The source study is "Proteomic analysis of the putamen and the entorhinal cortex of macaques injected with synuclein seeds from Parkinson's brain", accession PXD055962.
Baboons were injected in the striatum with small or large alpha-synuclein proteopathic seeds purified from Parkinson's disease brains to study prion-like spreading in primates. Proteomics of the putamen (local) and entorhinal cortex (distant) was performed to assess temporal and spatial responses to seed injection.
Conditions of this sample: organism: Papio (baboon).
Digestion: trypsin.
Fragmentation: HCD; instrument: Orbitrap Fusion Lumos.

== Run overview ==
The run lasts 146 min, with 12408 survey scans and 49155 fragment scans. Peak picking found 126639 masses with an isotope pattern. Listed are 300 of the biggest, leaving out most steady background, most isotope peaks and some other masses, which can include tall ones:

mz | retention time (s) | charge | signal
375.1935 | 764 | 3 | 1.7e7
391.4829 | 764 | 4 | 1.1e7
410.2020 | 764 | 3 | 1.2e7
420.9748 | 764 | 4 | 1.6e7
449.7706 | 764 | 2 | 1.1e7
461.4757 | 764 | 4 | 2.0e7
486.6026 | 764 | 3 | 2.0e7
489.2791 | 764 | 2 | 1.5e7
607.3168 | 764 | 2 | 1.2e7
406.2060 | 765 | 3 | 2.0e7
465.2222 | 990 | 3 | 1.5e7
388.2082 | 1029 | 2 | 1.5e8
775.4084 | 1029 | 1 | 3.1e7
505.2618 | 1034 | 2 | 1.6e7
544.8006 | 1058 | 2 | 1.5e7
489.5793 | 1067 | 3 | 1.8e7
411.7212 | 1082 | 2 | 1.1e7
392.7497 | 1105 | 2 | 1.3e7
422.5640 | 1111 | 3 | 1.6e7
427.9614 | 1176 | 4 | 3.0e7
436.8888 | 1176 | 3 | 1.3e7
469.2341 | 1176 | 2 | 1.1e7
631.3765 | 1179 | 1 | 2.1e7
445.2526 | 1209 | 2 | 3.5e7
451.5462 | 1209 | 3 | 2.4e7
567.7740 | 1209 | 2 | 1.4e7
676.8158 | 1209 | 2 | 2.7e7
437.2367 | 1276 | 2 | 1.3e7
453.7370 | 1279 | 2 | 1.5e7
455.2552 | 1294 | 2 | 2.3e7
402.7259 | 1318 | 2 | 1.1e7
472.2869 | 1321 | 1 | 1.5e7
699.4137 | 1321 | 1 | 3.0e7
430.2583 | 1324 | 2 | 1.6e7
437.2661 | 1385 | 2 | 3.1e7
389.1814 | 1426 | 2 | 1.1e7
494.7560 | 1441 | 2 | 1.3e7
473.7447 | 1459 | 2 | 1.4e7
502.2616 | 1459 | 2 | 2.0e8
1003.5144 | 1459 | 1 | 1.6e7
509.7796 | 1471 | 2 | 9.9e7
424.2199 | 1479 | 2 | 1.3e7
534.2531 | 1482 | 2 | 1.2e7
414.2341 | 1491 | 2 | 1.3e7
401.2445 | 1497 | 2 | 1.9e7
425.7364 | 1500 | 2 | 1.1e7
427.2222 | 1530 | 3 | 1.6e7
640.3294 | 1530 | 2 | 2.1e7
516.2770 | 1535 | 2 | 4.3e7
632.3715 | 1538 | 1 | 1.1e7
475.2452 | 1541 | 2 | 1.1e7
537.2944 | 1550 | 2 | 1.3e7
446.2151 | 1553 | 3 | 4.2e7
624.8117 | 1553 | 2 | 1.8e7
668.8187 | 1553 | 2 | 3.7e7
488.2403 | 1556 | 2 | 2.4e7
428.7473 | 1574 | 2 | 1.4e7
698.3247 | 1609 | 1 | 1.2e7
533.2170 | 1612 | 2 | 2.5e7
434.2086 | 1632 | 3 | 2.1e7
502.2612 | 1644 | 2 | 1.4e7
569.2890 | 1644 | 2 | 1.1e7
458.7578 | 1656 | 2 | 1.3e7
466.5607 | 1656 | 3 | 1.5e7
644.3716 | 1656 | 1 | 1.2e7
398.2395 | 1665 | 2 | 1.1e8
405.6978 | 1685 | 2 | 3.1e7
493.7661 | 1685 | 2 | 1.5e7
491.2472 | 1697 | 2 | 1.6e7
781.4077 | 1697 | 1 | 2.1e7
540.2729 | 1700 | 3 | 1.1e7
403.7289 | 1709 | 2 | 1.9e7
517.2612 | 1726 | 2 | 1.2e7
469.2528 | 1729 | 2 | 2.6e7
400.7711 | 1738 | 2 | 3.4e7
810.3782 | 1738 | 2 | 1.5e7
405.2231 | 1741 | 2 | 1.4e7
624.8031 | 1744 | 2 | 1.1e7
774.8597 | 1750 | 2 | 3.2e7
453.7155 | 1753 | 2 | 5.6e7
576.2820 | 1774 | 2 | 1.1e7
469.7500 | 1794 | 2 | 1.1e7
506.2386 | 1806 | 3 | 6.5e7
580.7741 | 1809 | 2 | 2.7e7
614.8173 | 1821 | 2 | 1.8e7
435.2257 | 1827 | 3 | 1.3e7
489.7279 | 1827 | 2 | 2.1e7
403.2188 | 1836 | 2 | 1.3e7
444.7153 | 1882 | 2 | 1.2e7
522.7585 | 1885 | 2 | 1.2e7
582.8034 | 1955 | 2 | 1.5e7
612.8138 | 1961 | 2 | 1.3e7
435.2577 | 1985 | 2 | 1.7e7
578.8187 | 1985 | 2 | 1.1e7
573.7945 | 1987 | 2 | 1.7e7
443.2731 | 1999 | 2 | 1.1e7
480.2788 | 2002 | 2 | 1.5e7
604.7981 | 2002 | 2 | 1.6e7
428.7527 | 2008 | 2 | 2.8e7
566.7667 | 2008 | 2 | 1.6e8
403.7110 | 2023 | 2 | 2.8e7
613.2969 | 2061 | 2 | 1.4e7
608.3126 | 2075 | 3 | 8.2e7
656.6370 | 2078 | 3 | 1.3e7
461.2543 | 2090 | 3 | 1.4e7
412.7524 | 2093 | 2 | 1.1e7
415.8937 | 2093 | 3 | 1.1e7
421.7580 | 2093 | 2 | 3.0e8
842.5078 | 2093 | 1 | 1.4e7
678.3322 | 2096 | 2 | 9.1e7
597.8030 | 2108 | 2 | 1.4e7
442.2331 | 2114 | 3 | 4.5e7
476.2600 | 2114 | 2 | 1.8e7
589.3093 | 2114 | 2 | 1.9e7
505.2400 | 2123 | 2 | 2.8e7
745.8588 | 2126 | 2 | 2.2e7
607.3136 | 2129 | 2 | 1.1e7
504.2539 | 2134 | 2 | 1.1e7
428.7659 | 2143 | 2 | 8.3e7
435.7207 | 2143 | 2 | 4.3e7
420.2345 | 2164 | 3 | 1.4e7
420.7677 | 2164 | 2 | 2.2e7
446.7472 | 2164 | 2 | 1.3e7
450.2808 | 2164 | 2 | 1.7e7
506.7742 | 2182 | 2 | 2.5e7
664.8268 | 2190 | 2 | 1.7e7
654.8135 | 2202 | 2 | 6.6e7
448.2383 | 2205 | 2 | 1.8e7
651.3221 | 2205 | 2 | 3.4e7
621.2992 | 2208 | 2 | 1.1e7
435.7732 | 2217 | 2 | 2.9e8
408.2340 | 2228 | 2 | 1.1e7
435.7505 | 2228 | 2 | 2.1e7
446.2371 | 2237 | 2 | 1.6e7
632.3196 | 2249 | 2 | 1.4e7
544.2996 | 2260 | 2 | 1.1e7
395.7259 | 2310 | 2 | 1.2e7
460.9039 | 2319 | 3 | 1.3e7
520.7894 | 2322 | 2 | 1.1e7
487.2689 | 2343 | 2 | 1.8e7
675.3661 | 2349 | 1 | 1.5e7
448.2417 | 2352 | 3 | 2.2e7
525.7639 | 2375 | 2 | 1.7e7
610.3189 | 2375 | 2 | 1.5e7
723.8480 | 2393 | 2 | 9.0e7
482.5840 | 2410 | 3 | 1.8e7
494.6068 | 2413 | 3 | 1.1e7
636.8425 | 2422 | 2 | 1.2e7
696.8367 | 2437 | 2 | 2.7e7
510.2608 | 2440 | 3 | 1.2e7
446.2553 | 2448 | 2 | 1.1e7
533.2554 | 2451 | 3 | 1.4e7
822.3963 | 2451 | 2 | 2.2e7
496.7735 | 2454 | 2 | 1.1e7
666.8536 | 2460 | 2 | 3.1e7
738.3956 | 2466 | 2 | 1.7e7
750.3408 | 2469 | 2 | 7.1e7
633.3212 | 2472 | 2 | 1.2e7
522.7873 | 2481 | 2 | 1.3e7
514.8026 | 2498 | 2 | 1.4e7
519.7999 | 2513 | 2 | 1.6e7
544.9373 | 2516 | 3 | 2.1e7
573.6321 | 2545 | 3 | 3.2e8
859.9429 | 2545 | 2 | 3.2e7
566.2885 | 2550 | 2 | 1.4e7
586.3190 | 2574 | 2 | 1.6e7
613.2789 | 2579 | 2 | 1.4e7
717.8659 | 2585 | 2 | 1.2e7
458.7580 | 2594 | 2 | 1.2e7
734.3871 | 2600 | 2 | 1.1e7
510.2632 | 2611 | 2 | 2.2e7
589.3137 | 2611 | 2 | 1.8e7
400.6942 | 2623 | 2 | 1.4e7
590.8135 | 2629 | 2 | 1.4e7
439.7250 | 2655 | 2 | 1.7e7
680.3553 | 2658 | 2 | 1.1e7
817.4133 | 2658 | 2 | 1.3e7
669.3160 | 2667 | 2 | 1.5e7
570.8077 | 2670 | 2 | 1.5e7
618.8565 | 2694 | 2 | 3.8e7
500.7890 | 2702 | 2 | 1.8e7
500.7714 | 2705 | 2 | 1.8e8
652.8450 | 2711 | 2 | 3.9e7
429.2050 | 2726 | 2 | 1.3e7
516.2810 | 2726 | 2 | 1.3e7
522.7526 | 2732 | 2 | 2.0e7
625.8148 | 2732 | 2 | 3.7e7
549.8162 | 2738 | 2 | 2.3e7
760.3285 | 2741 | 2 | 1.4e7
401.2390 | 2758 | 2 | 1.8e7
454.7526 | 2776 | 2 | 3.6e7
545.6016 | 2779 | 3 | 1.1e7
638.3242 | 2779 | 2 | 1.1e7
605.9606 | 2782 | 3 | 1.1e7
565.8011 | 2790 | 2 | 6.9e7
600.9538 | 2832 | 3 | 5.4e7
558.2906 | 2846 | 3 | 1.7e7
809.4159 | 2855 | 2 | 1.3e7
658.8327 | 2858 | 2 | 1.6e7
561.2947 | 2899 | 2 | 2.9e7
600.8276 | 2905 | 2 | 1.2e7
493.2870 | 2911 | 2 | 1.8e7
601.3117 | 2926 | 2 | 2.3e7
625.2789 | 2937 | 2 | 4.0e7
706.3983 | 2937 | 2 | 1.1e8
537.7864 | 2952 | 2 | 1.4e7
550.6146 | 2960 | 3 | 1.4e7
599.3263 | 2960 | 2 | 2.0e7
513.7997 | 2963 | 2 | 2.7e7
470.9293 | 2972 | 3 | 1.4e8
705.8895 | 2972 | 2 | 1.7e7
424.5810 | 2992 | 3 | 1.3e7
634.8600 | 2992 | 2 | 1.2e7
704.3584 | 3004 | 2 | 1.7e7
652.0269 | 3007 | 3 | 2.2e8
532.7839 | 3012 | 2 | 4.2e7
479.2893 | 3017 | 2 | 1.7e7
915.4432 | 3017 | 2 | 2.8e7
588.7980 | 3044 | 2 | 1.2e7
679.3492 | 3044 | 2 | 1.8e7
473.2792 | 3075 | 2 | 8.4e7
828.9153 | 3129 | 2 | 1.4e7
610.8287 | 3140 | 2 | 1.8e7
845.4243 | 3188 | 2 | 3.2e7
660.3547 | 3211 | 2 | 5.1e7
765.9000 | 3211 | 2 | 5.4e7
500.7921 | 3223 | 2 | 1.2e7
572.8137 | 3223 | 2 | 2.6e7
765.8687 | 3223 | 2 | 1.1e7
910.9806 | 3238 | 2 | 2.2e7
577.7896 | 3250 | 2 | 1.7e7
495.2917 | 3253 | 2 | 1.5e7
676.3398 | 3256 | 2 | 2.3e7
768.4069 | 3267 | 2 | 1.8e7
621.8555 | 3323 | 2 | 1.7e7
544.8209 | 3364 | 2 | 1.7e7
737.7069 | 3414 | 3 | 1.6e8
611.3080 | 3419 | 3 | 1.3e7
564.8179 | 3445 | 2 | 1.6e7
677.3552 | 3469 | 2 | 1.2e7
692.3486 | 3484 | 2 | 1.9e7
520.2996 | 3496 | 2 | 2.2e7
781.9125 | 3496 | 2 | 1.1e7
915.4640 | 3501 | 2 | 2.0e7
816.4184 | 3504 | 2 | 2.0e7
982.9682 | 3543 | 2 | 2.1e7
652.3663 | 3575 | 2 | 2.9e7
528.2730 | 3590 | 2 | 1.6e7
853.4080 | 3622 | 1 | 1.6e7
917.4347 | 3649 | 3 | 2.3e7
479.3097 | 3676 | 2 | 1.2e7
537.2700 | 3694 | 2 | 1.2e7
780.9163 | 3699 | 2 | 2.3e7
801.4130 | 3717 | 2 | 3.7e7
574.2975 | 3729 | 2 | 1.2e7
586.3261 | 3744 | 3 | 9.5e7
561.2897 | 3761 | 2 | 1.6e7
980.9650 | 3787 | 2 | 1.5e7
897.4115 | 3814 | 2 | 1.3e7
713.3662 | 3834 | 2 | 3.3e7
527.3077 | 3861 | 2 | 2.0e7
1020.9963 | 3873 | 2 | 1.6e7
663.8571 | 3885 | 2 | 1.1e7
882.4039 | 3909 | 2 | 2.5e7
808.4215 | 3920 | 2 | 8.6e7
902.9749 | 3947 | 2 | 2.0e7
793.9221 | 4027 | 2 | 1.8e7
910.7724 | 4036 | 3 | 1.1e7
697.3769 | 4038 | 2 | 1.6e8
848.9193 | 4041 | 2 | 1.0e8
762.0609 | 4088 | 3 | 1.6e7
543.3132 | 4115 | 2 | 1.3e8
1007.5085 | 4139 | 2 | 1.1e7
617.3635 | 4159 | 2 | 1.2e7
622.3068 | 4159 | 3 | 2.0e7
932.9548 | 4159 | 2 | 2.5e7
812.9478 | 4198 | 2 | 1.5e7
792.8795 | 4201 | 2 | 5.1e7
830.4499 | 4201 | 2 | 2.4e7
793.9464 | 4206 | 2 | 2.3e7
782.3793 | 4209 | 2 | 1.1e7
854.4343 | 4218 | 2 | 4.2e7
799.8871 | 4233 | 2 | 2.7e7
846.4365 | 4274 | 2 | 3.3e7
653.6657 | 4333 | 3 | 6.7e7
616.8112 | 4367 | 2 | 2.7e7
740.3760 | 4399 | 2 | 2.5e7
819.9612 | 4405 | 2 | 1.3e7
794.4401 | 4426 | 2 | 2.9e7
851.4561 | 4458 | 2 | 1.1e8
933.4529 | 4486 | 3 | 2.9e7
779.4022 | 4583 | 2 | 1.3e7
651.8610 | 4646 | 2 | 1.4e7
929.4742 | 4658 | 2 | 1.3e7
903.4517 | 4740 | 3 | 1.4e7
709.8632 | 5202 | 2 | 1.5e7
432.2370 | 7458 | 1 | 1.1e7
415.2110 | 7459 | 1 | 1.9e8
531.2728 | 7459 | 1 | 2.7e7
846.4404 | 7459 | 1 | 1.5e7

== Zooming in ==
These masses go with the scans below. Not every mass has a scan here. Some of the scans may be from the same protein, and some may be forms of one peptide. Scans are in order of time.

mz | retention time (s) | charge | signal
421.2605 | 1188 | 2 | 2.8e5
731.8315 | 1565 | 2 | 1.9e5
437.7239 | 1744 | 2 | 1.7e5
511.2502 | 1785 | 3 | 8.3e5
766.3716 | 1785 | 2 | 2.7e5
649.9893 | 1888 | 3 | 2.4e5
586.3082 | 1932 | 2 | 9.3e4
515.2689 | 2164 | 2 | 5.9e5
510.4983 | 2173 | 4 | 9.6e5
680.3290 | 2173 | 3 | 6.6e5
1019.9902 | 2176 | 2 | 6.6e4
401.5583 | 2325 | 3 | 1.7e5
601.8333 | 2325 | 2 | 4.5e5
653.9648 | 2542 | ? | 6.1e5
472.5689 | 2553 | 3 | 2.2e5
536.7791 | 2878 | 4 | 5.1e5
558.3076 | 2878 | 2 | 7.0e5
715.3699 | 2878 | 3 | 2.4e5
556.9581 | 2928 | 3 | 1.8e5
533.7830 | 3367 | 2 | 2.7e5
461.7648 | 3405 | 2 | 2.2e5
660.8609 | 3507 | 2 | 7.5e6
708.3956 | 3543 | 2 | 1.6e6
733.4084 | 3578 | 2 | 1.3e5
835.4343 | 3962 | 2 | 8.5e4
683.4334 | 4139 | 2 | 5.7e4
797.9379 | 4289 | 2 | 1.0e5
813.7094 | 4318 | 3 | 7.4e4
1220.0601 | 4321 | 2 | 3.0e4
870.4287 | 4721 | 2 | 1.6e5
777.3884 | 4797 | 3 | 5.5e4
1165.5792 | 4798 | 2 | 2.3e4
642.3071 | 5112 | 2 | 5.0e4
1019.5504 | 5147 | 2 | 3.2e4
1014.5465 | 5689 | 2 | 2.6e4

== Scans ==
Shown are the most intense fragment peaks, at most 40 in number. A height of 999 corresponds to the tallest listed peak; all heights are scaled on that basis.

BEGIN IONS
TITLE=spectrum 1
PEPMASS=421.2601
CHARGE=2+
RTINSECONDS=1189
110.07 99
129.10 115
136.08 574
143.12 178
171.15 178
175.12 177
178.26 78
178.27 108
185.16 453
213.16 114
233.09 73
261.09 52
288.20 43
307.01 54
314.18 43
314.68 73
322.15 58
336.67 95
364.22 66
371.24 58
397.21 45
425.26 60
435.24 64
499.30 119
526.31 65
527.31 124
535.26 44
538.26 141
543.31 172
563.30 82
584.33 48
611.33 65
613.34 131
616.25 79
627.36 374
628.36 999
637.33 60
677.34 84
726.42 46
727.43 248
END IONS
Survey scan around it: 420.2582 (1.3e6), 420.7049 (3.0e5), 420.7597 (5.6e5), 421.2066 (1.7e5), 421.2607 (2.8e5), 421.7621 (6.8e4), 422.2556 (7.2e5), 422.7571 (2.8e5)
Interpreted peaks: 543.31 = y5 | 527.31 = b5 | 129.10 = y1-H2O | 397.21 = b4-NH3
Suggested sequence: KGLDIPAK (70%)

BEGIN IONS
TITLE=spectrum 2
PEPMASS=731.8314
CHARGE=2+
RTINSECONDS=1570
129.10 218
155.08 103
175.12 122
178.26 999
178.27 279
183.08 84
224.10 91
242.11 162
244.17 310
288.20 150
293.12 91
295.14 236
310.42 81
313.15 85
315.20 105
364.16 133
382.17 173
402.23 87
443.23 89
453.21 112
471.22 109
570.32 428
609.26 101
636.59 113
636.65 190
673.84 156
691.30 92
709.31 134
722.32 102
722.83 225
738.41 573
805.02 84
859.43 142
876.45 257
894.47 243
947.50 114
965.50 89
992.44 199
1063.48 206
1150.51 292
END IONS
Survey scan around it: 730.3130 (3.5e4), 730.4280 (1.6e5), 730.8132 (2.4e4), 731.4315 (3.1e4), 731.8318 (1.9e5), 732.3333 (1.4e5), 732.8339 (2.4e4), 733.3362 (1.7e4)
Interpreted peaks: 244.17 = y2 +PK | 315.20 = y3 +A | 402.23 = y4 +S | 570.32 = y6 +PA | 738.41 = y8 +PA | 992.44 = y10 +S(ph)S | 1063.48 = y11 +A | 1150.51 = y12 +S | 155.08 = b2 +GP | 242.11 = b3 +S | 313.15 = b4 +A | 471.22 = b6 +SA | 129.10 = y1-H2O | 894.47 = y10-H3PO4 | 965.50 = y11-H3PO4 | 224.10 = b3-H2O | 295.14 = b4-H2O | 382.17 = b5-H2O | 453.21 = b6-H2O | 722.83 = precursor-H2O^2
Suggested sequence: GPSASAS(ph)SPAPASAPK (55%); GPSASASS(ph)PAPASAPK (45%)
Same sequence; the site is what is uncertain.

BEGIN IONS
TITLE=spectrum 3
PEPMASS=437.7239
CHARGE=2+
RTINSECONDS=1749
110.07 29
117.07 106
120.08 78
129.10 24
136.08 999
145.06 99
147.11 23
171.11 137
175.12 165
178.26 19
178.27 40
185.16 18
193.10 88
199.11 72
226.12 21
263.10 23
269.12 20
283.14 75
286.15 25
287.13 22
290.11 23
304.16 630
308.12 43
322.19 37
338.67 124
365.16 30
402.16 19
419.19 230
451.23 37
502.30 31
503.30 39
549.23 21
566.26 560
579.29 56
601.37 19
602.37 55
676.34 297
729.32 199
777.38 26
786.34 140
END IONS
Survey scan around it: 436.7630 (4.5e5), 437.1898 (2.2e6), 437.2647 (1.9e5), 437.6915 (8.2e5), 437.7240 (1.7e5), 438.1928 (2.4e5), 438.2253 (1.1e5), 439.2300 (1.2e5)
Interpreted peaks: 175.12 = y1 +R | 322.19 = y2 +F | 451.23 = y3 +E | 579.29 = y4 +Q | 676.34 = y5 +P | 338.67 = y5^2 | 777.38 = y6 +T | 199.11 = b2 +PT | 171.11 = a2 | 120.08 = F immonium
Suggested sequence: PTPQEFR (99%)

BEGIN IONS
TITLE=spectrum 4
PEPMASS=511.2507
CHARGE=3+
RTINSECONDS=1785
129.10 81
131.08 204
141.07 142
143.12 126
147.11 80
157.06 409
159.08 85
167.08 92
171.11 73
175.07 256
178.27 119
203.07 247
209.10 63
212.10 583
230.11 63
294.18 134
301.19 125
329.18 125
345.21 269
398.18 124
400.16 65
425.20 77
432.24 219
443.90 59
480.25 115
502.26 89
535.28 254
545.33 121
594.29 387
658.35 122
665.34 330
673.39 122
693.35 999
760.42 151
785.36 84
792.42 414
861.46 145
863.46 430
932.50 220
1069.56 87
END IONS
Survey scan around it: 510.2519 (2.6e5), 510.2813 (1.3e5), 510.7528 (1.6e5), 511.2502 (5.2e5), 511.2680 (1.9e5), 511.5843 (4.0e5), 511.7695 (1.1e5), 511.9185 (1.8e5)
Interpreted peaks: 147.11 = y1 +K | 345.21 = y3 +PT | 432.24 = y4 +S | 545.33 = y5 +L | 673.39 = y7 +GA | 760.42 = y8 +S | 861.46 = y9 +T | 932.50 = y10 +A | 1069.56 = y11 +H | 535.28 = y11^2 | 665.34 = y13^2 +PY | 443.90 = y13^3 | 203.07 = b2 +SD | 129.10 = y1-H2O | 175.07 = a2 | 398.18 = internal PYH
Suggested sequence: SDPYHATSGALSPTK (99%)
Probably co-isolated: GTAVVNGEFK/2 at m/z 511.27, with 159.08 = b2 | 230.11 = b3 | 294.18 = y2 | 329.18 = b4 | 480.25 = y4 | 594.29 = y5 | 693.35 = y6 | 792.42 = y7 | 863.46 = y8

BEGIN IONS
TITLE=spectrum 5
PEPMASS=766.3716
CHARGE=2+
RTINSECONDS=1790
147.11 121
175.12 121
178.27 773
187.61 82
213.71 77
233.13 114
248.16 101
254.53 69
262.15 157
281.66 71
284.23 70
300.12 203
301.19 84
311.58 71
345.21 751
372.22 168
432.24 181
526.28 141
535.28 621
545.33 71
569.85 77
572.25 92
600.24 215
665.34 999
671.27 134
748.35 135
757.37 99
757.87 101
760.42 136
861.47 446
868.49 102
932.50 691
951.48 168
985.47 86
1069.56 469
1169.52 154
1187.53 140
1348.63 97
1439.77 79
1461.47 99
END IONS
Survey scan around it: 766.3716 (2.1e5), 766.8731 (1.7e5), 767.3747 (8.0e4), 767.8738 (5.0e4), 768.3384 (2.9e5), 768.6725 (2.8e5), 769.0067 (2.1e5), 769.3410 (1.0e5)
Same neutral mass as scan 4, at another charge and at about the same time. Shared peaks include scan 4's y4, y5, y8, y9, y10, y11, y11^2 and y13^2.
Interpreted peaks: 147.11 = y1 +K | 248.16 = y2 +T | 345.21 = y3 +P | 432.24 = y4 +S | 545.33 = y5 +L | 760.42 = y8 +SGA | 861.47 = y9 +T | 932.50 = y10 +A | 1069.56 = y11 +H | 535.28 = y11^2 | 665.34 = y13^2 +PY | 300.12 = b3 +SDP | 600.24 = b5 +YH | 671.27 = b6 +A | 1187.53 = b12 | 526.28 = y11-H2O^2 | 1169.52 = b12-H2O | 572.25 = a5 | 757.37 = precursor-H2O^2 | 757.87 = precursor-H2O^2 M+1
Suggested sequence: SDPYHATSGALSPTK (99%)

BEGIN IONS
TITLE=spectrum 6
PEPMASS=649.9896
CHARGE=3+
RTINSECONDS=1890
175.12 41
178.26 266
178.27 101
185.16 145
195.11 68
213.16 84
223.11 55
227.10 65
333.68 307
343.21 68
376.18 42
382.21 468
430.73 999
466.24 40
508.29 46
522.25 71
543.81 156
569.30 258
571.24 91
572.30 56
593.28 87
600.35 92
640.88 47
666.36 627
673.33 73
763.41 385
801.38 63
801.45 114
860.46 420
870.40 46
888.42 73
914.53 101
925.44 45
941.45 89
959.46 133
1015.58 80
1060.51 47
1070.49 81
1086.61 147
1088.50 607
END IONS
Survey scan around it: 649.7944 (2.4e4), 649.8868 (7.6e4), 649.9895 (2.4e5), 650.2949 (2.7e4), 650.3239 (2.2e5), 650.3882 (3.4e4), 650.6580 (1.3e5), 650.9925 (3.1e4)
Interpreted peaks: 175.12 = y1 +R | 343.21 = y3 +PA | 569.30 = y5 +PE | 666.36 = y6 +P | 333.68 = y6^2 | 763.41 = y7 +P | 382.21 = y7^2 | 860.46 = y8 +P | 430.73 = y8^2 | 673.33 = b6 | 888.42 = b8 +QS | 959.46 = b9 +A | 1088.50 = b10 +E | 593.28 = b11^2 +P | 870.40 = b8-H2O | 941.45 = b9-H2O | 1070.49 = b10-H2O | 223.11 = a2 | 1060.51 = a10 | 195.11 = internal PP | 227.10 = internal EP
Suggested sequence: YSALHTQSAEPPPPEPAR (99%)

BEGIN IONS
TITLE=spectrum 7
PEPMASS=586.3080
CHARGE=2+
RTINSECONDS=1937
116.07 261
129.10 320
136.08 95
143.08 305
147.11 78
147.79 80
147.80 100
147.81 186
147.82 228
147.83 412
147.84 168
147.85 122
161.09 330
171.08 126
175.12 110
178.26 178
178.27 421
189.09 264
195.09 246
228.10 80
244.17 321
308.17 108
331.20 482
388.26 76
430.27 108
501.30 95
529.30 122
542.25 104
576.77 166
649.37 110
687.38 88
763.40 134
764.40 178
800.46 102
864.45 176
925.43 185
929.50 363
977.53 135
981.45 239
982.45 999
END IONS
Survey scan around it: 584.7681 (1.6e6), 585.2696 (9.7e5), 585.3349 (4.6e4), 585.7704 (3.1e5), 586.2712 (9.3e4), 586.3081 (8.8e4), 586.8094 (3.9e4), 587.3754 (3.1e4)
Interpreted peaks: 147.11 = y1 +K | 388.26 = y3 +LQ | 864.45 = y7 | 977.53 = y8 +I | 195.09 = b2 +GH | 308.17 = b3 +I | 129.10 = y1-H2O
Suggested sequence: GHIFAEELQK (90%)
Probably co-isolated: STGC(cam)DFAVSPK/2 at m/z 584.77, with 189.09 = b2 | 244.17 = y2 | 331.20 = y3 | 430.27 = y4 | 501.30 = y5 | 763.40 = y7

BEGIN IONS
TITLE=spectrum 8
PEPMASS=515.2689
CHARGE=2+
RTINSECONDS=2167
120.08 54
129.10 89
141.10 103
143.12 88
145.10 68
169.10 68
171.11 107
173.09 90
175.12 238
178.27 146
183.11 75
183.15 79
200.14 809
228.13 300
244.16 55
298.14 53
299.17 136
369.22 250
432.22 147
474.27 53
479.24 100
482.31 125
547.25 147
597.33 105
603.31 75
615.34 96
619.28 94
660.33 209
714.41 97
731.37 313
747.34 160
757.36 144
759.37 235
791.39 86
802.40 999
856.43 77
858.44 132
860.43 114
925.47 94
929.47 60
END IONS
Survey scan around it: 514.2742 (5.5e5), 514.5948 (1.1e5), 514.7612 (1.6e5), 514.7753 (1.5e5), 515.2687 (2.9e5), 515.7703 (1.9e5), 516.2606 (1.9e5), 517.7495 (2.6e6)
Interpreted peaks: 175.12 = y1 +R | 432.22 = y4 +AAD | 547.25 = y5 +D | 660.33 = y6 +L | 731.37 = y7 +A | 802.40 = y8 +A | 228.13 = b2 +NI | 299.17 = b3 +A | 200.14 = a2
Suggested sequence: NIAALDAADR (99%)

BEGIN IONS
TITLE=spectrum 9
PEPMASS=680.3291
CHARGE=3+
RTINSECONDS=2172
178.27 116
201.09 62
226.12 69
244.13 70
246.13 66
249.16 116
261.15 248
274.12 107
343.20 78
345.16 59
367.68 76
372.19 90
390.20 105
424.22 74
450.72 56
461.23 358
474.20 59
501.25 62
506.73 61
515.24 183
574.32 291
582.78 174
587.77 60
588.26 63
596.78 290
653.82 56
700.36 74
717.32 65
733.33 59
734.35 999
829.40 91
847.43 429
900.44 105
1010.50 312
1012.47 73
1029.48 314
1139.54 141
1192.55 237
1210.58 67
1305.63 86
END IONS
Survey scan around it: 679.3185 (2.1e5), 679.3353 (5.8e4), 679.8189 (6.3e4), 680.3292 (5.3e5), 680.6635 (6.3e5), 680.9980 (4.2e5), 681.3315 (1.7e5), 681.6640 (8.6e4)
Interpreted peaks: 261.15 = y2 +NK | 390.20 = y3 +E | 461.23 = y4 +A | 574.32 = y5 +I | 734.35 = y6 +C(cam) | 367.68 = y6^2 | 847.43 = y7 +I | 424.22 = y7^2 | 1010.50 = y8 +Y | 1139.54 = y9 +E | 1210.58 = y10 +A | 343.20 = b3 +KVD | 700.36 = b6 +KND | 829.40 = b7 +E | 900.44 = b8 +A | 450.72 = b8^2 | 1029.48 = b9 +E | 515.24 = b9^2 | 1192.55 = b10 +Y | 596.78 = b10^2 | 1305.63 = b11 +I | 733.33 = b12^2 +C(cam) | 244.13 = y2-NH3 | 372.19 = y3-H2O | 717.32 = y6-NH3 | 506.73 = b9-NH3^2 | 587.77 = b10-H2O^2 | 588.26 = b10-NH3^2 | 201.09 = internal EA | 246.13 = internal IC(cam)-CO | 274.12 = internal IC(cam) | 345.16 = internal C(cam)IA | 474.20 = internal C(cam)IAE
Suggested sequence: KVDKNDEAEYIC(cam)IAENK (99%)

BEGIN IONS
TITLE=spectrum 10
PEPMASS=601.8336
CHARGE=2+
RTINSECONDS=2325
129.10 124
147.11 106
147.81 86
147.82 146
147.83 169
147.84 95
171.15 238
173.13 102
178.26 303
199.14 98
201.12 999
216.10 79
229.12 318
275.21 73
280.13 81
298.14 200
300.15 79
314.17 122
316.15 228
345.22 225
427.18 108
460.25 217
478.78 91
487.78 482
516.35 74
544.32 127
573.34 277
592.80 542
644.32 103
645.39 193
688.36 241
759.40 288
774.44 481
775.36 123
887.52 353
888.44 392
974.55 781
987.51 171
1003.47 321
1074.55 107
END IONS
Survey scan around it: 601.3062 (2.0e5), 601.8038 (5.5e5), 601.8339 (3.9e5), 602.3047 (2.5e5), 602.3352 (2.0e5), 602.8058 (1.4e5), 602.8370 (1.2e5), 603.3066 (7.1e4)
Interpreted peaks: 147.11 = y1 +K | 275.21 = y2 +K | 516.35 = y4 +IQ | 645.39 = y5 +E | 774.44 = y6 +E | 887.52 = y7 +L | 974.55 = y8 +S | 487.78 = y8^2 | 544.32 = y9^2 +L | 229.12 = b2 +DL | 316.15 = b3 +S | 129.10 = y1-H2O | 478.78 = y8-H2O^2 | 298.14 = b3-H2O | 201.12 = a2
Suggested sequence: DLSLEEIQKK (99%)
Probably co-isolated: VVDLMAHMASK/2 at m/z 601.31, with 199.14 = b2 | 314.17 = b3 | 644.32 = y6 | 775.36 = y7 | 888.44 = y8 | 1003.47 = y9

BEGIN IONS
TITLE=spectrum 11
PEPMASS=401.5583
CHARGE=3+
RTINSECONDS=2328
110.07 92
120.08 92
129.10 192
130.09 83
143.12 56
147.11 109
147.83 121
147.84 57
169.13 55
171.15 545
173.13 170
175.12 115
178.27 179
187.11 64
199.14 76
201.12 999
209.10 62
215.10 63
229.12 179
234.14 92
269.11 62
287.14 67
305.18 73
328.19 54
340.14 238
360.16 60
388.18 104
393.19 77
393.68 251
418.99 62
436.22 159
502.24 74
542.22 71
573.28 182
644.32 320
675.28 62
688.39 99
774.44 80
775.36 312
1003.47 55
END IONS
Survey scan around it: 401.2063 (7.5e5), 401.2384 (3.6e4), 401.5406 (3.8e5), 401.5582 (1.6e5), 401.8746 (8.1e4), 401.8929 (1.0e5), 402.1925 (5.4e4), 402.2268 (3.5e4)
The same neutral mass as scan 10, in a different charge state and at about the same time. Recurring here: that scan's b2, y1 and y6.
Interpreted peaks: 147.11 = y1 +K | 774.44 = y6 | 229.12 = b2 +DL | 129.10 = y1-H2O | 130.09 = y1-NH3 | 201.12 = a2
Suggested sequence: DLSLEEIQKK (90%)

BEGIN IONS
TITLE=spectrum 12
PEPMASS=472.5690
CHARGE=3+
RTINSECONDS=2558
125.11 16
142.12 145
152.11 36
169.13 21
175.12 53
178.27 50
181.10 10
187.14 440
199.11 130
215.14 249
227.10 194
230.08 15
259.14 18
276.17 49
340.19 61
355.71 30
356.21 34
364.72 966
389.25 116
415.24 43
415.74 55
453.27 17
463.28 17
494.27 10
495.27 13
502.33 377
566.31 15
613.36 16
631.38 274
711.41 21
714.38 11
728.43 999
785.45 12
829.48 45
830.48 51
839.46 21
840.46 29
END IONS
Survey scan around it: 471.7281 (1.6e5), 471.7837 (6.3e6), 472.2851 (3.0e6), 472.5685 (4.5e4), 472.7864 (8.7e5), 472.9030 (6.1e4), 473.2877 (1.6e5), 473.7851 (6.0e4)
Interpreted peaks: 175.12 = y1 +R
Suggested sequence: KYEYDPNFAIR (60%)
Probably co-isolated: ITPELLTR/2 at m/z 471.78, with 215.14 = b2 | 276.17 = y2 | 389.25 = y3 | 502.33 = y4 | 631.38 = y5 | 728.43 = y6 | 829.48 = y7

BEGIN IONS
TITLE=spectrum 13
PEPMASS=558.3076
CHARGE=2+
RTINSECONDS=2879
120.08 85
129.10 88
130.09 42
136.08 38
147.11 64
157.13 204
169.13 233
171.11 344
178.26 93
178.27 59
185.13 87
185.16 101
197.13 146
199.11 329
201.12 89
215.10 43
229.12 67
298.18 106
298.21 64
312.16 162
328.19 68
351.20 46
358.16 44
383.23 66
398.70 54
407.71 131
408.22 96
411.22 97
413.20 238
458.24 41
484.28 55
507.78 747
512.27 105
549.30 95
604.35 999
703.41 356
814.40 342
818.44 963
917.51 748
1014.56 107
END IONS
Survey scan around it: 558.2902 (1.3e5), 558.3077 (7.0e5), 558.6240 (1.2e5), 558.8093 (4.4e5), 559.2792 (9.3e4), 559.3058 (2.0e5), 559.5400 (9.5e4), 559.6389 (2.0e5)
Interpreted peaks: 147.11 = y1 +K | 351.20 = y3 +GF | 408.22 = y4 +G | 604.35 = y6 +PV | 703.41 = y7 +V | 818.44 = y8 +D | 917.51 = y9 +V | 1014.56 = y10 +P | 507.78 = y10^2 | 199.11 = b2 +TP | 298.18 = b3 +V | 413.20 = b4 +D | 512.27 = b5 +V | 129.10 = y1-H2O | 130.09 = y1-NH3 | 171.11 = a2 | 484.28 = a5 | 549.30 = precursor-H2O^2 | 169.13 = internal PV-CO | 197.13 = internal PV | 215.10 = internal VD | 312.16 = internal PVD | 411.22 = internal PVDV | 458.24 = internal PVGGF | 120.08 = F immonium
Suggested sequence: TPVDVPVGGFK (99%)

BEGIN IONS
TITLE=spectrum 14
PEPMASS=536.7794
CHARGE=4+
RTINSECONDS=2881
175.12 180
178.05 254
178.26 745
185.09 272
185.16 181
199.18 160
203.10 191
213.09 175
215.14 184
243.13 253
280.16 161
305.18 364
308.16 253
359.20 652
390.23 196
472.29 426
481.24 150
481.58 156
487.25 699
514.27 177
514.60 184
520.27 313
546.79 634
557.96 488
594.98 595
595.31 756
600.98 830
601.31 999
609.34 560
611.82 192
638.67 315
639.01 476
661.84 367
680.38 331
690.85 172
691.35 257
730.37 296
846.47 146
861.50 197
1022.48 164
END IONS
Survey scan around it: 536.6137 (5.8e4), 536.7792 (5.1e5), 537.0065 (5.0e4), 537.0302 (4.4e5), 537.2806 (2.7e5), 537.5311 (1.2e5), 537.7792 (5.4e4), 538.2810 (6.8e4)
Interpreted peaks: 175.12 = y1 +R | 359.20 = y3 +PS | 472.29 = y4 +L | 609.34 = y5 +H | 305.18 = y5^2 | 680.38 = y6 +A | 390.23 = y7^2 +V | 546.79 = y10^2 +PTD | 661.84 = y12^2 +TE | 730.37 = y13^2 +H | 487.25 = y13^3 | 520.27 = y14^3 +V | 557.96 = y15^3 +L | 600.98 = y16^3 +E | 638.67 = y17^3 +I | 213.09 = b2-H2O | 203.10 = a2 | 185.09 = internal PS | 215.14 = internal TI | 243.13 = internal IE | 601.31 = y16^3 M+1 | 639.01 = y17^3 M+1
Suggested sequence: ETIELVHTEPTDVAHLPSR (99%)

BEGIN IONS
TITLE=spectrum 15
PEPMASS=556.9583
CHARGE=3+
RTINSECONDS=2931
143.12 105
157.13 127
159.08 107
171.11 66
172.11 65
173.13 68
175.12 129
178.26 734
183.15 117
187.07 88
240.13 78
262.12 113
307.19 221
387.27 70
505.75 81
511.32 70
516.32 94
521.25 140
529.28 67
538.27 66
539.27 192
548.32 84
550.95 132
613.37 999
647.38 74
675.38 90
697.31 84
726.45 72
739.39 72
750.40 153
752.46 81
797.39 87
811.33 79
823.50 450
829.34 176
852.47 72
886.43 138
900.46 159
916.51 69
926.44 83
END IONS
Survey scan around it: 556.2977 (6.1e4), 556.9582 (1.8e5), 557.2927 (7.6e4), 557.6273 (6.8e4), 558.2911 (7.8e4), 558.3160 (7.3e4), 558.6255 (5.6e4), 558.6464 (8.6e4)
Interpreted peaks: 175.12 = y1 +R | 387.27 = y3 +LV | 516.32 = y4 +E | 613.37 = y5 +P | 307.19 = y5^2 | 726.45 = y6 +L | 823.50 = y7 +P | 697.31 = b6-H2O | 829.34 = b7-NH3 | 172.11 = a2 | 550.95 = precursor-H2O^3
Suggested sequence: QAEEEKMPLPELVR (90%)

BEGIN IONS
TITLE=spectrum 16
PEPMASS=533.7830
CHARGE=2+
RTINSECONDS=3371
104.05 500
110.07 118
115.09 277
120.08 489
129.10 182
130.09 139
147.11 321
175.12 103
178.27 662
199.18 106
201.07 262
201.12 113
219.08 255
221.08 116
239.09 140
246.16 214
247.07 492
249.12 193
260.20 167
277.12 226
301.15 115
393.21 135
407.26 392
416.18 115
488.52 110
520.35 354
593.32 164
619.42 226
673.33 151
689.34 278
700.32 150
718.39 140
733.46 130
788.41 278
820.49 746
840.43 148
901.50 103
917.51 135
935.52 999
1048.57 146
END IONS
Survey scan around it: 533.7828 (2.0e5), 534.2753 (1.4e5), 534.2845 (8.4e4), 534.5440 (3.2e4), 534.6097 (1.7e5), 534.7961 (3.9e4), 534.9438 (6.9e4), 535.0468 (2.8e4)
Interpreted peaks: 147.11 = y1 +K | 260.20 = y2 +L | 407.26 = y3 +F | 520.35 = y4 +L | 619.42 = y5 +V | 733.46 = y6 +N | 820.49 = y7 +S | 935.52 = y8 +D | 247.07 = b2 +MD | 129.10 = y1-H2O | 130.09 = y1-NH3 | 917.51 = y8-H2O | 219.08 = a2 | 301.15 = internal SNV | 416.18 = internal DSNV | 104.05 = M immonium | 120.08 = F immonium
Suggested sequence: MDSNVLFLK (99%)

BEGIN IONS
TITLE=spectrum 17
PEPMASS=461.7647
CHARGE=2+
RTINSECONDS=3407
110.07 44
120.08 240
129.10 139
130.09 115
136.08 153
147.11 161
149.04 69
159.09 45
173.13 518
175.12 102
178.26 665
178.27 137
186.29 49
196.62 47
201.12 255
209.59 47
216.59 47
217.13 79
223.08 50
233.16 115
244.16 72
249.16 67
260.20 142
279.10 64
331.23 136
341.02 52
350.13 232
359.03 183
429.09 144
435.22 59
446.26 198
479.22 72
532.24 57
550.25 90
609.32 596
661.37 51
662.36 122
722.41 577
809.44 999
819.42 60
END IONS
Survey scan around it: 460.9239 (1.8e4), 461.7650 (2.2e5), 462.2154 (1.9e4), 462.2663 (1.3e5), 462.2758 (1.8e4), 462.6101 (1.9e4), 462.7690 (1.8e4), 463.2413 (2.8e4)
Interpreted peaks: 147.11 = y1 +K | 260.20 = y2 +L | 331.23 = y3 +A | 446.26 = y4 +D | 609.32 = y5 +Y | 722.41 = y6 +I | 809.44 = y7 +S | 201.12 = b2 +LS | 129.10 = y1-H2O | 130.09 = y1-NH3 | 173.13 = a2 | 279.10 = internal YD | 350.13 = internal YDA | 479.22 = internal SIYD | 136.08 = Y immonium
Suggested sequence: LSIYDALK (99%)

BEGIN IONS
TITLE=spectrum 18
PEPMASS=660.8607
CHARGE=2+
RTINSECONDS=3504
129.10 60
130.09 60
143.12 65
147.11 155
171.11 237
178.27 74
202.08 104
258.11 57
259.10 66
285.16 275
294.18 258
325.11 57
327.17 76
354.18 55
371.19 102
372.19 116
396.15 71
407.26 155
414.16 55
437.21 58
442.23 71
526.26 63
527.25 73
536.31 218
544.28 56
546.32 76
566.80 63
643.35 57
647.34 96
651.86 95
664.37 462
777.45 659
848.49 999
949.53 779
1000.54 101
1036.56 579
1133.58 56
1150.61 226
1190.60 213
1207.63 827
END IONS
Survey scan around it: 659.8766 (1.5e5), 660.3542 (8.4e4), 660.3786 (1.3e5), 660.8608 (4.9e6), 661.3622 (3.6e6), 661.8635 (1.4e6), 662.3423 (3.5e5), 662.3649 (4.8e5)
Interpreted peaks: 147.11 = y1 +K | 294.18 = y2 +F | 407.26 = y3 +L | 536.31 = y4 +E | 1150.61 = y9 | 171.11 = b2 +GL | 129.10 = y1-H2O | 130.09 = y1-NH3 | 1133.58 = y9-NH3 | 566.80 = y9-H2O^2 | 143.12 = a2 | 651.86 = precursor-H2O^2
Suggested sequence: GLELERSELFK (85%); GLELRESELFK (10%)
The order of two neighbouring residues is in doubt.

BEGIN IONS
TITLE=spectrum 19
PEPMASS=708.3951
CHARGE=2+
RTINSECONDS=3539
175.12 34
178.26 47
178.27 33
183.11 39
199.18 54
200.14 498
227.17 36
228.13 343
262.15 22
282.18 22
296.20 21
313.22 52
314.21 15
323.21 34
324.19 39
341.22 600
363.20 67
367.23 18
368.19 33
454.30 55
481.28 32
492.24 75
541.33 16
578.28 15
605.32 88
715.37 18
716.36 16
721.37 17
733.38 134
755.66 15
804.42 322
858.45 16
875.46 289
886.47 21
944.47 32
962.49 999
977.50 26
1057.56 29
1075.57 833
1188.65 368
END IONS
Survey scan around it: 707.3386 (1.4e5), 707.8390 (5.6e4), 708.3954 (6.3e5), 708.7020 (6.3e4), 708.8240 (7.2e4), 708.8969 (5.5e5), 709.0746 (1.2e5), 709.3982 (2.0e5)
Interpreted peaks: 175.12 = y1 +R | 262.15 = y2 +S | 363.20 = y3 +T | 492.24 = y4 +E | 605.32 = y5 +L | 733.38 = y6 +Q | 804.42 = y7 +A | 875.46 = y8 +A | 962.49 = y9 +S | 1075.57 = y10 +L | 1188.65 = y11 +L | 228.13 = b2 +NL | 341.22 = b3 +L | 454.30 = b4 +L | 541.33 = b5 +S | 715.37 = y6-H2O | 716.36 = y6-NH3 | 944.47 = y9-H2O | 1057.56 = y10-H2O | 323.21 = b3-H2O | 324.19 = b3-NH3 | 200.14 = a2 | 313.22 = a3 | 199.18 = internal LL-CO | 227.17 = internal LL | 296.20 = internal LLS-H2O | 314.21 = internal LLS
Suggested sequence: NLLLSAAQLETSR (99%)

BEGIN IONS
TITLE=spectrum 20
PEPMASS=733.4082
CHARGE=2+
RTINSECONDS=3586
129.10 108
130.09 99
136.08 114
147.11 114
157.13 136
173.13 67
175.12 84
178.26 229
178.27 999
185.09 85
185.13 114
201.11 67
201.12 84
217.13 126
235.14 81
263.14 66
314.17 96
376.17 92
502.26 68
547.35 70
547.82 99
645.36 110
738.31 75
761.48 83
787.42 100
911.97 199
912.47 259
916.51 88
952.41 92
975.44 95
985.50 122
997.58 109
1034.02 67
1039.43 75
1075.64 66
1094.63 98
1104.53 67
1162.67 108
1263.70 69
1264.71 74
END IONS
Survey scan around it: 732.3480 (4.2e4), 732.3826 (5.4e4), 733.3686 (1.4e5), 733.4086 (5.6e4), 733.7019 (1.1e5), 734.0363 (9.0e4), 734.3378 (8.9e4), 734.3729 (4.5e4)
Interpreted peaks: 147.11 = y1 +K | 547.35 = y5 | 761.48 = y7 +TI | 1075.64 = y11 | 1162.67 = y12 +S | 129.10 = y1-H2O | 130.09 = y1-NH3 | 185.09 = b2-H2O
Suggested sequence: TTTSSGGLTISSLLK (90%)

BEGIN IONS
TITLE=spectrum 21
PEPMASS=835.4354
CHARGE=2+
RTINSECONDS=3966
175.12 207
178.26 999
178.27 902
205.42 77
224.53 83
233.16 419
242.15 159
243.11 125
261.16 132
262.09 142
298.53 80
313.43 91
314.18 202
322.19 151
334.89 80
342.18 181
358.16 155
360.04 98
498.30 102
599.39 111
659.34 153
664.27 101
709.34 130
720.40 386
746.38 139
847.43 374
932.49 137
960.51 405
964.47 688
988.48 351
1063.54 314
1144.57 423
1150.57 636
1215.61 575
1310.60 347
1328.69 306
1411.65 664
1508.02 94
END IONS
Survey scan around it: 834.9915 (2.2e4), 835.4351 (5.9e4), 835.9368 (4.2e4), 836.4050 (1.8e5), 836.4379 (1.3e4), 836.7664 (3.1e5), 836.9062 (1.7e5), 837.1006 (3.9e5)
Interpreted peaks: 175.12 = y1 +R | 988.48 = y8 | 1144.57 = y10 +GV | 1215.61 = y11 +A | 1328.69 = y12 +I | 243.11 = b3 +GAN | 342.18 = b4 +V | 314.18 = a4 | 242.15 = internal IAG
Suggested sequence: GANVIAGVWLEEAGQR (90%)
Probably co-isolated: FLTC(cam)SVEDGELVFR/2 at m/z 836.40, with 261.16 = b2 | 322.19 = y2 | 720.40 = y6 | 964.47 = y8 | 1063.54 = y9 | 1150.57 = y10 | 1310.60 = y11 | 1411.65 = y12

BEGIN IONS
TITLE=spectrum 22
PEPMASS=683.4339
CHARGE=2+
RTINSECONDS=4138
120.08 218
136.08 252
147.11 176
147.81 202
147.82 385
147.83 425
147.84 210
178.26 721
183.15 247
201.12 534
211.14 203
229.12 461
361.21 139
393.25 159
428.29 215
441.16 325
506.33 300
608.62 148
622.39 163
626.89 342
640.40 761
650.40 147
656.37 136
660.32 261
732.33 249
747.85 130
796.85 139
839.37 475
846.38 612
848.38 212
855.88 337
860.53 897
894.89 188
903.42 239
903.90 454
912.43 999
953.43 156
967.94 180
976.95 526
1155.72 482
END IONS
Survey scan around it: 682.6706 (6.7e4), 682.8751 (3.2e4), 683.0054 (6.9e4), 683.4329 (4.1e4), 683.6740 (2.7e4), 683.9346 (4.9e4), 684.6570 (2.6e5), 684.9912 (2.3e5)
Interpreted peaks: 650.40 = y6 | 860.53 = y8 +PL | 1155.72 = y11 +PVV | 626.89 = y12^2 +P | 211.14 = b2 +LP | 506.33 = b5 +PVV | 183.15 = a2
Suggested sequence: LPPVVPLPPPALR (90%)

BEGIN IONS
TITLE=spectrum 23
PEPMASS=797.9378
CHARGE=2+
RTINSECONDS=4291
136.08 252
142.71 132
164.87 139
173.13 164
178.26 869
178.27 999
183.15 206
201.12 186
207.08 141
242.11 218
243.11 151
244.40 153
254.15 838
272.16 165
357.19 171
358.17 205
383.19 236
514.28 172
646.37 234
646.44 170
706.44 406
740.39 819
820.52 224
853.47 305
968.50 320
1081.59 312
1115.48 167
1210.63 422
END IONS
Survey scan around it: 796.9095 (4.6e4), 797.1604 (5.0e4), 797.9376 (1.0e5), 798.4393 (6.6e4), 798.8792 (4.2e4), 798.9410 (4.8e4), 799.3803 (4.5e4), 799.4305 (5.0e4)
Interpreted peaks: 358.17 = y3 +HTT | 740.39 = y7 | 853.47 = y8 +I | 968.50 = y9 +D | 1081.59 = y10 +I | 1210.63 = y11 +E | 201.12 = b2 +LS | 272.16 = b3 +A | 514.28 = b5 +IE | 254.15 = b3-H2O | 173.13 = a2
Suggested sequence: LSAIEIDIPVVSHTT (99%)

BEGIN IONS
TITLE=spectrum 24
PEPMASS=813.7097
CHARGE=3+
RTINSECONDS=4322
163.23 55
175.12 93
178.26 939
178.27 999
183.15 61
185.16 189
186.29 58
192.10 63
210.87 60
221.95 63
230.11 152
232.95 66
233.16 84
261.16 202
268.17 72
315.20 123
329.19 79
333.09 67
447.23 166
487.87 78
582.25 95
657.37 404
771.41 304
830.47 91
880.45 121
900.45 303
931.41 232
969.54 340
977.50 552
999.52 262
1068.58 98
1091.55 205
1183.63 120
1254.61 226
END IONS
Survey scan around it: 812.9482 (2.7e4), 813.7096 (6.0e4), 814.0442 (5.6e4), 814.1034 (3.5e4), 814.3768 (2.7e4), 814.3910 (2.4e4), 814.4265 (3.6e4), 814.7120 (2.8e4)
Interpreted peaks: 175.12 = y1 +R | 447.23 = y4 +SQG | 657.37 = y6 +PI | 329.19 = y6^2 | 771.41 = y7 +N | 900.45 = y8 +E | 999.52 = y9 +V | 931.41 = b8 | 185.16 = a2
Suggested sequence: VLMEDDDLYSC(cam)VVENPISQGR (90%)
Probably co-isolated: LFIYNPTTGEFLGR/2 at m/z 814.43, with 261.16 = b2 | 880.45 = y8 | 977.50 = y9 | 1091.55 = y10 | 1254.61 = y11

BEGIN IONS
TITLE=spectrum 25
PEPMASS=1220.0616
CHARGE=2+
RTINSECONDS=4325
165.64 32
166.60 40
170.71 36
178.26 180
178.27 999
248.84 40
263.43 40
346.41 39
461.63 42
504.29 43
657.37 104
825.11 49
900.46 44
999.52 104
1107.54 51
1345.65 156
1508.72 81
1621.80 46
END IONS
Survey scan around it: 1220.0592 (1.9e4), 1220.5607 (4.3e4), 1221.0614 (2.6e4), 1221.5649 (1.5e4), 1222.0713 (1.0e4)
Same neutral mass as scan 24, in a different charge state and at about the same time. Recurring here: that scan's y6, y8 and y9.
Interpreted peaks: 657.37 = y6 | 900.46 = y8 +EN | 999.52 = y9 +V | 1345.65 = y12 +SC(cam)V | 1508.72 = y13 +Y | 1621.80 = y14 +L
Suggested sequence: VLMEDDDLYSC(cam)VVENPISQGR (90%)

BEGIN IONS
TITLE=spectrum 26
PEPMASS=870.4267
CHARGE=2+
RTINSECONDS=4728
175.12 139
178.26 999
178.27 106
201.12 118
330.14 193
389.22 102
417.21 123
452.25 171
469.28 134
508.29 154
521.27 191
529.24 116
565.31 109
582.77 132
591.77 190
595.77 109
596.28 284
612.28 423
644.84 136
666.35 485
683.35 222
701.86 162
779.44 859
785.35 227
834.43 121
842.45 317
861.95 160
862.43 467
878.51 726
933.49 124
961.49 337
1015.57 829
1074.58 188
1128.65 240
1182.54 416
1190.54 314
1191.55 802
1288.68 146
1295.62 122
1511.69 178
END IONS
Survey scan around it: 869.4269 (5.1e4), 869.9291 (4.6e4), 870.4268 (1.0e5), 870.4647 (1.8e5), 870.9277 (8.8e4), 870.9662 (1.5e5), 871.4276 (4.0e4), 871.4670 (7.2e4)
Interpreted peaks: 683.35 = b6 | 1182.54 = b11 | 591.77 = b11^2 | 1295.62 = b12 +I | 1511.69 = b14 +TD | 582.77 = b11-H2O^2
Suggested sequence: LHFGIDPDDTAITDLP (90%)

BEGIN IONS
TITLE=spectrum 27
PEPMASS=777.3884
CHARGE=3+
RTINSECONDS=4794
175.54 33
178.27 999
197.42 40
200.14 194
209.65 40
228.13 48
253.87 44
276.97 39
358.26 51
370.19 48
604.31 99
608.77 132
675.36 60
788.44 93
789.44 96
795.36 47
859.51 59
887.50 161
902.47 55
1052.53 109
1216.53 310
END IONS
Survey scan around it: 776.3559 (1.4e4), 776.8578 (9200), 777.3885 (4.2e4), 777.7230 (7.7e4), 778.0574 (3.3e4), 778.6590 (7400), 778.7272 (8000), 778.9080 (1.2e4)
Interpreted peaks: 1216.53 = y10 | 608.77 = y10^2 | 228.13 = b2 +NI | 902.47 = b8 | 200.14 = a2 | 604.31 = internal PPYFV
Suggested sequence: NIPPYFVALVPQDEELDDQK (60%)

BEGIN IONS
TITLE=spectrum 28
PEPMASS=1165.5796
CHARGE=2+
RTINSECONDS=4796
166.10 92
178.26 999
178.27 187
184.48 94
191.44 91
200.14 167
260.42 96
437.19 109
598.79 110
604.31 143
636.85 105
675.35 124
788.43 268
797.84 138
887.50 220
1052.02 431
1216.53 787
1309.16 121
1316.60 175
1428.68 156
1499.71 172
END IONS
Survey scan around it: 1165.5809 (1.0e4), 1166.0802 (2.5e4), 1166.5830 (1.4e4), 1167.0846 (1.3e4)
Interpreted peaks: 1216.53 = y10 | 1428.68 = y12 +LV | 1499.71 = y13 +A | 1052.02 = y18^2 | 200.14 = a2 | 604.31 = internal PPYFV | 675.35 = internal PPYFVA
Suggested sequence: NIPPYFVALVPQDEELDDQK (60%)

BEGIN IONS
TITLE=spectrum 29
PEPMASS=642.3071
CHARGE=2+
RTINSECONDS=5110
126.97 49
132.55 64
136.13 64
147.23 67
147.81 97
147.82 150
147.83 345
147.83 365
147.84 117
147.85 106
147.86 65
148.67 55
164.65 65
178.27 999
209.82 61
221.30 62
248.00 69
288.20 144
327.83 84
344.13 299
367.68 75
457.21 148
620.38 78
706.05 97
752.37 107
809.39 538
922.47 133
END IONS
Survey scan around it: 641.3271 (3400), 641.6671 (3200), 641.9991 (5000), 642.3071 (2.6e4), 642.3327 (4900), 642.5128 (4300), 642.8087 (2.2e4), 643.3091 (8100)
Interpreted peaks: 288.20 = y2 +IR | 752.37 = y5 +YWD | 809.39 = y6 +G | 922.47 = y7 +L | 344.13 = b3-H2O | 457.21 = b4-H2O
Suggested sequence: (ac)-SMTLGYWDIR (90%)

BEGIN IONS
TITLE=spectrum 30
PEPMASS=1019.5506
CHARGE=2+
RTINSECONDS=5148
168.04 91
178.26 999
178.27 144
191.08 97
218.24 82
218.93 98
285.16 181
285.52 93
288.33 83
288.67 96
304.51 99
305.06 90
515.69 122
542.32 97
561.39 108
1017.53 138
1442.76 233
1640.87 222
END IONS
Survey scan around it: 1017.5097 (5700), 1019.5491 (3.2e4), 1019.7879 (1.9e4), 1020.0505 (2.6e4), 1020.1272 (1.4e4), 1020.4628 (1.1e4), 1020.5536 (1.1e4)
Interpreted peaks: 1017.53 = y9 | 1442.76 = y14 | 1640.87 = y16 +PT | 285.16 = b3 +GIN
Suggested sequence: GINLPTPAGLSPGDLDVFVR (60%)

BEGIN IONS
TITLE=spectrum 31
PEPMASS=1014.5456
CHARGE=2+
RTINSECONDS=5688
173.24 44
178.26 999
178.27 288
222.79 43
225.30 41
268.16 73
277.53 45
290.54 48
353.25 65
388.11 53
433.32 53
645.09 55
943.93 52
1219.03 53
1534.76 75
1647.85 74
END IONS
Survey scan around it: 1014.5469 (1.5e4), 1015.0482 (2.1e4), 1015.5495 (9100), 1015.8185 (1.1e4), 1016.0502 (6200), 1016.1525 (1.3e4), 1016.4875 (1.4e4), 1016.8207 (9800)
Interpreted peaks: 1534.76 = y14 | 1647.85 = y15 +L
Suggested sequence: (pyro)-QIRLLEATFLSNEAANVR (60%)

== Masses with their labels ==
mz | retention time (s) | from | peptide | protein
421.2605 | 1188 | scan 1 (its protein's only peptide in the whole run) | KGLDIPAK (uncertain) | ANKRD11, if the peptide is right (rests on one peptide)
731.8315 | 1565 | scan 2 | GPSASAS(ph)SPAPASAPK (site uncertain) | NCAM1
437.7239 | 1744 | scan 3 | PTPQEFR | NCAM1
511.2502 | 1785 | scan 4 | SDPYHATSGALSPTK | GJA1
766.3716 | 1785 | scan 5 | SDPYHATSGALSPTK | GJA1
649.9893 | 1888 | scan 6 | YSALHTQSAEPPPPEPAR | CD99L2
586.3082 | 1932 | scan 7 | GHIFAEELQK | MMAB
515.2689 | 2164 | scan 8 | NIAALDAADR | CDIPT
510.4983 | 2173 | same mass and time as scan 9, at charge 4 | KVDKNDEAEYIC(cam)IAENK | NCAM1
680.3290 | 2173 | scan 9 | KVDKNDEAEYIC(cam)IAENK | NCAM1
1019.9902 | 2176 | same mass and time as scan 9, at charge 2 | KVDKNDEAEYIC(cam)IAENK | NCAM1
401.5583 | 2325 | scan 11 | DLSLEEIQKK | Stathmin (A0A8I5R1K9)
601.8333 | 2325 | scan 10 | DLSLEEIQKK | Stathmin (A0A8I5R1K9)
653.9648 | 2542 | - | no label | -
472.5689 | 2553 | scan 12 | KYEYDPNFAIR (uncertain) | NT5DC3, if the peptide is right
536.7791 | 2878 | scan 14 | ETIELVHTEPTDVAHLPSR | TWF2
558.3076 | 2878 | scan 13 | TPVDVPVGGFK | PLEC
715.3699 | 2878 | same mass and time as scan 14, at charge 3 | ETIELVHTEPTDVAHLPSR | TWF2
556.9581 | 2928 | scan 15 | QAEEEKMPLPELVR | USP5
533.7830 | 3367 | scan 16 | MDSNVLFLK | SULT4A1
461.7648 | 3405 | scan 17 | LSIYDALK | PLEC
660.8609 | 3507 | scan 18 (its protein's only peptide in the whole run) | GLELERSELFK | ASH1L (rests on one peptide)
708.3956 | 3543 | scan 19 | NLLLSAAQLETSR | SFXN3
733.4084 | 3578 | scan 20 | TTTSSGGLTISSLLK | VPS53
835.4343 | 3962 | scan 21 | GANVIAGVWLEEAGQR | PLEC
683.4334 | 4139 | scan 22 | LPPVVPLPPPALR | MYO18A
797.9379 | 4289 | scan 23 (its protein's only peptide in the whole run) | LSAIEIDIPVVSHTT | CLDN12 (rests on one peptide)
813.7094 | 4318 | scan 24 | VLMEDDDLYSC(cam)VVENPISQGR | HEPACAM
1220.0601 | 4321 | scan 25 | VLMEDDDLYSC(cam)VVENPISQGR | HEPACAM
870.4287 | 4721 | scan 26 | LHFGIDPDDTAITDLP | ASRGL1
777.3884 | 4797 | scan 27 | NIPPYFVALVPQDEELDDQK (uncertain) | XRCC6, if the peptide is right
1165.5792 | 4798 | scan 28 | NIPPYFVALVPQDEELDDQK (uncertain) | XRCC6, if the peptide is right
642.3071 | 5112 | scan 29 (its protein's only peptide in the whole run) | (ac)-SMTLGYWDIR | Uncharacterized protein (A0A8I5MWD8) (rests on one peptide)
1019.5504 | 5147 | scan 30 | GINLPTPAGLSPGDLDVFVR (uncertain) | CC2D1A, if the peptide is right
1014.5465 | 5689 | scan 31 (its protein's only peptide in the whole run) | (pyro)-QIRLLEATFLSNEAANVR (uncertain) | TNFAIP2, if the peptide is right (rests on one peptide)

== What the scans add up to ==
- Scans 2, 3 and 9: 3 peptides of Neural cell adhesion molecule 1 (NCAM1, A0A2I3NI70, Papio anubis). These scans cover residues 177-183, 329-345 and 947-962 of its 1187 residues.
- Scans 13, 17 and 21: 3 peptides of Plectin (PLEC, A0A8I5N612, Papio anubis). These scans cover residues 3141-3164 and 3356-3366 of its 4666 residues.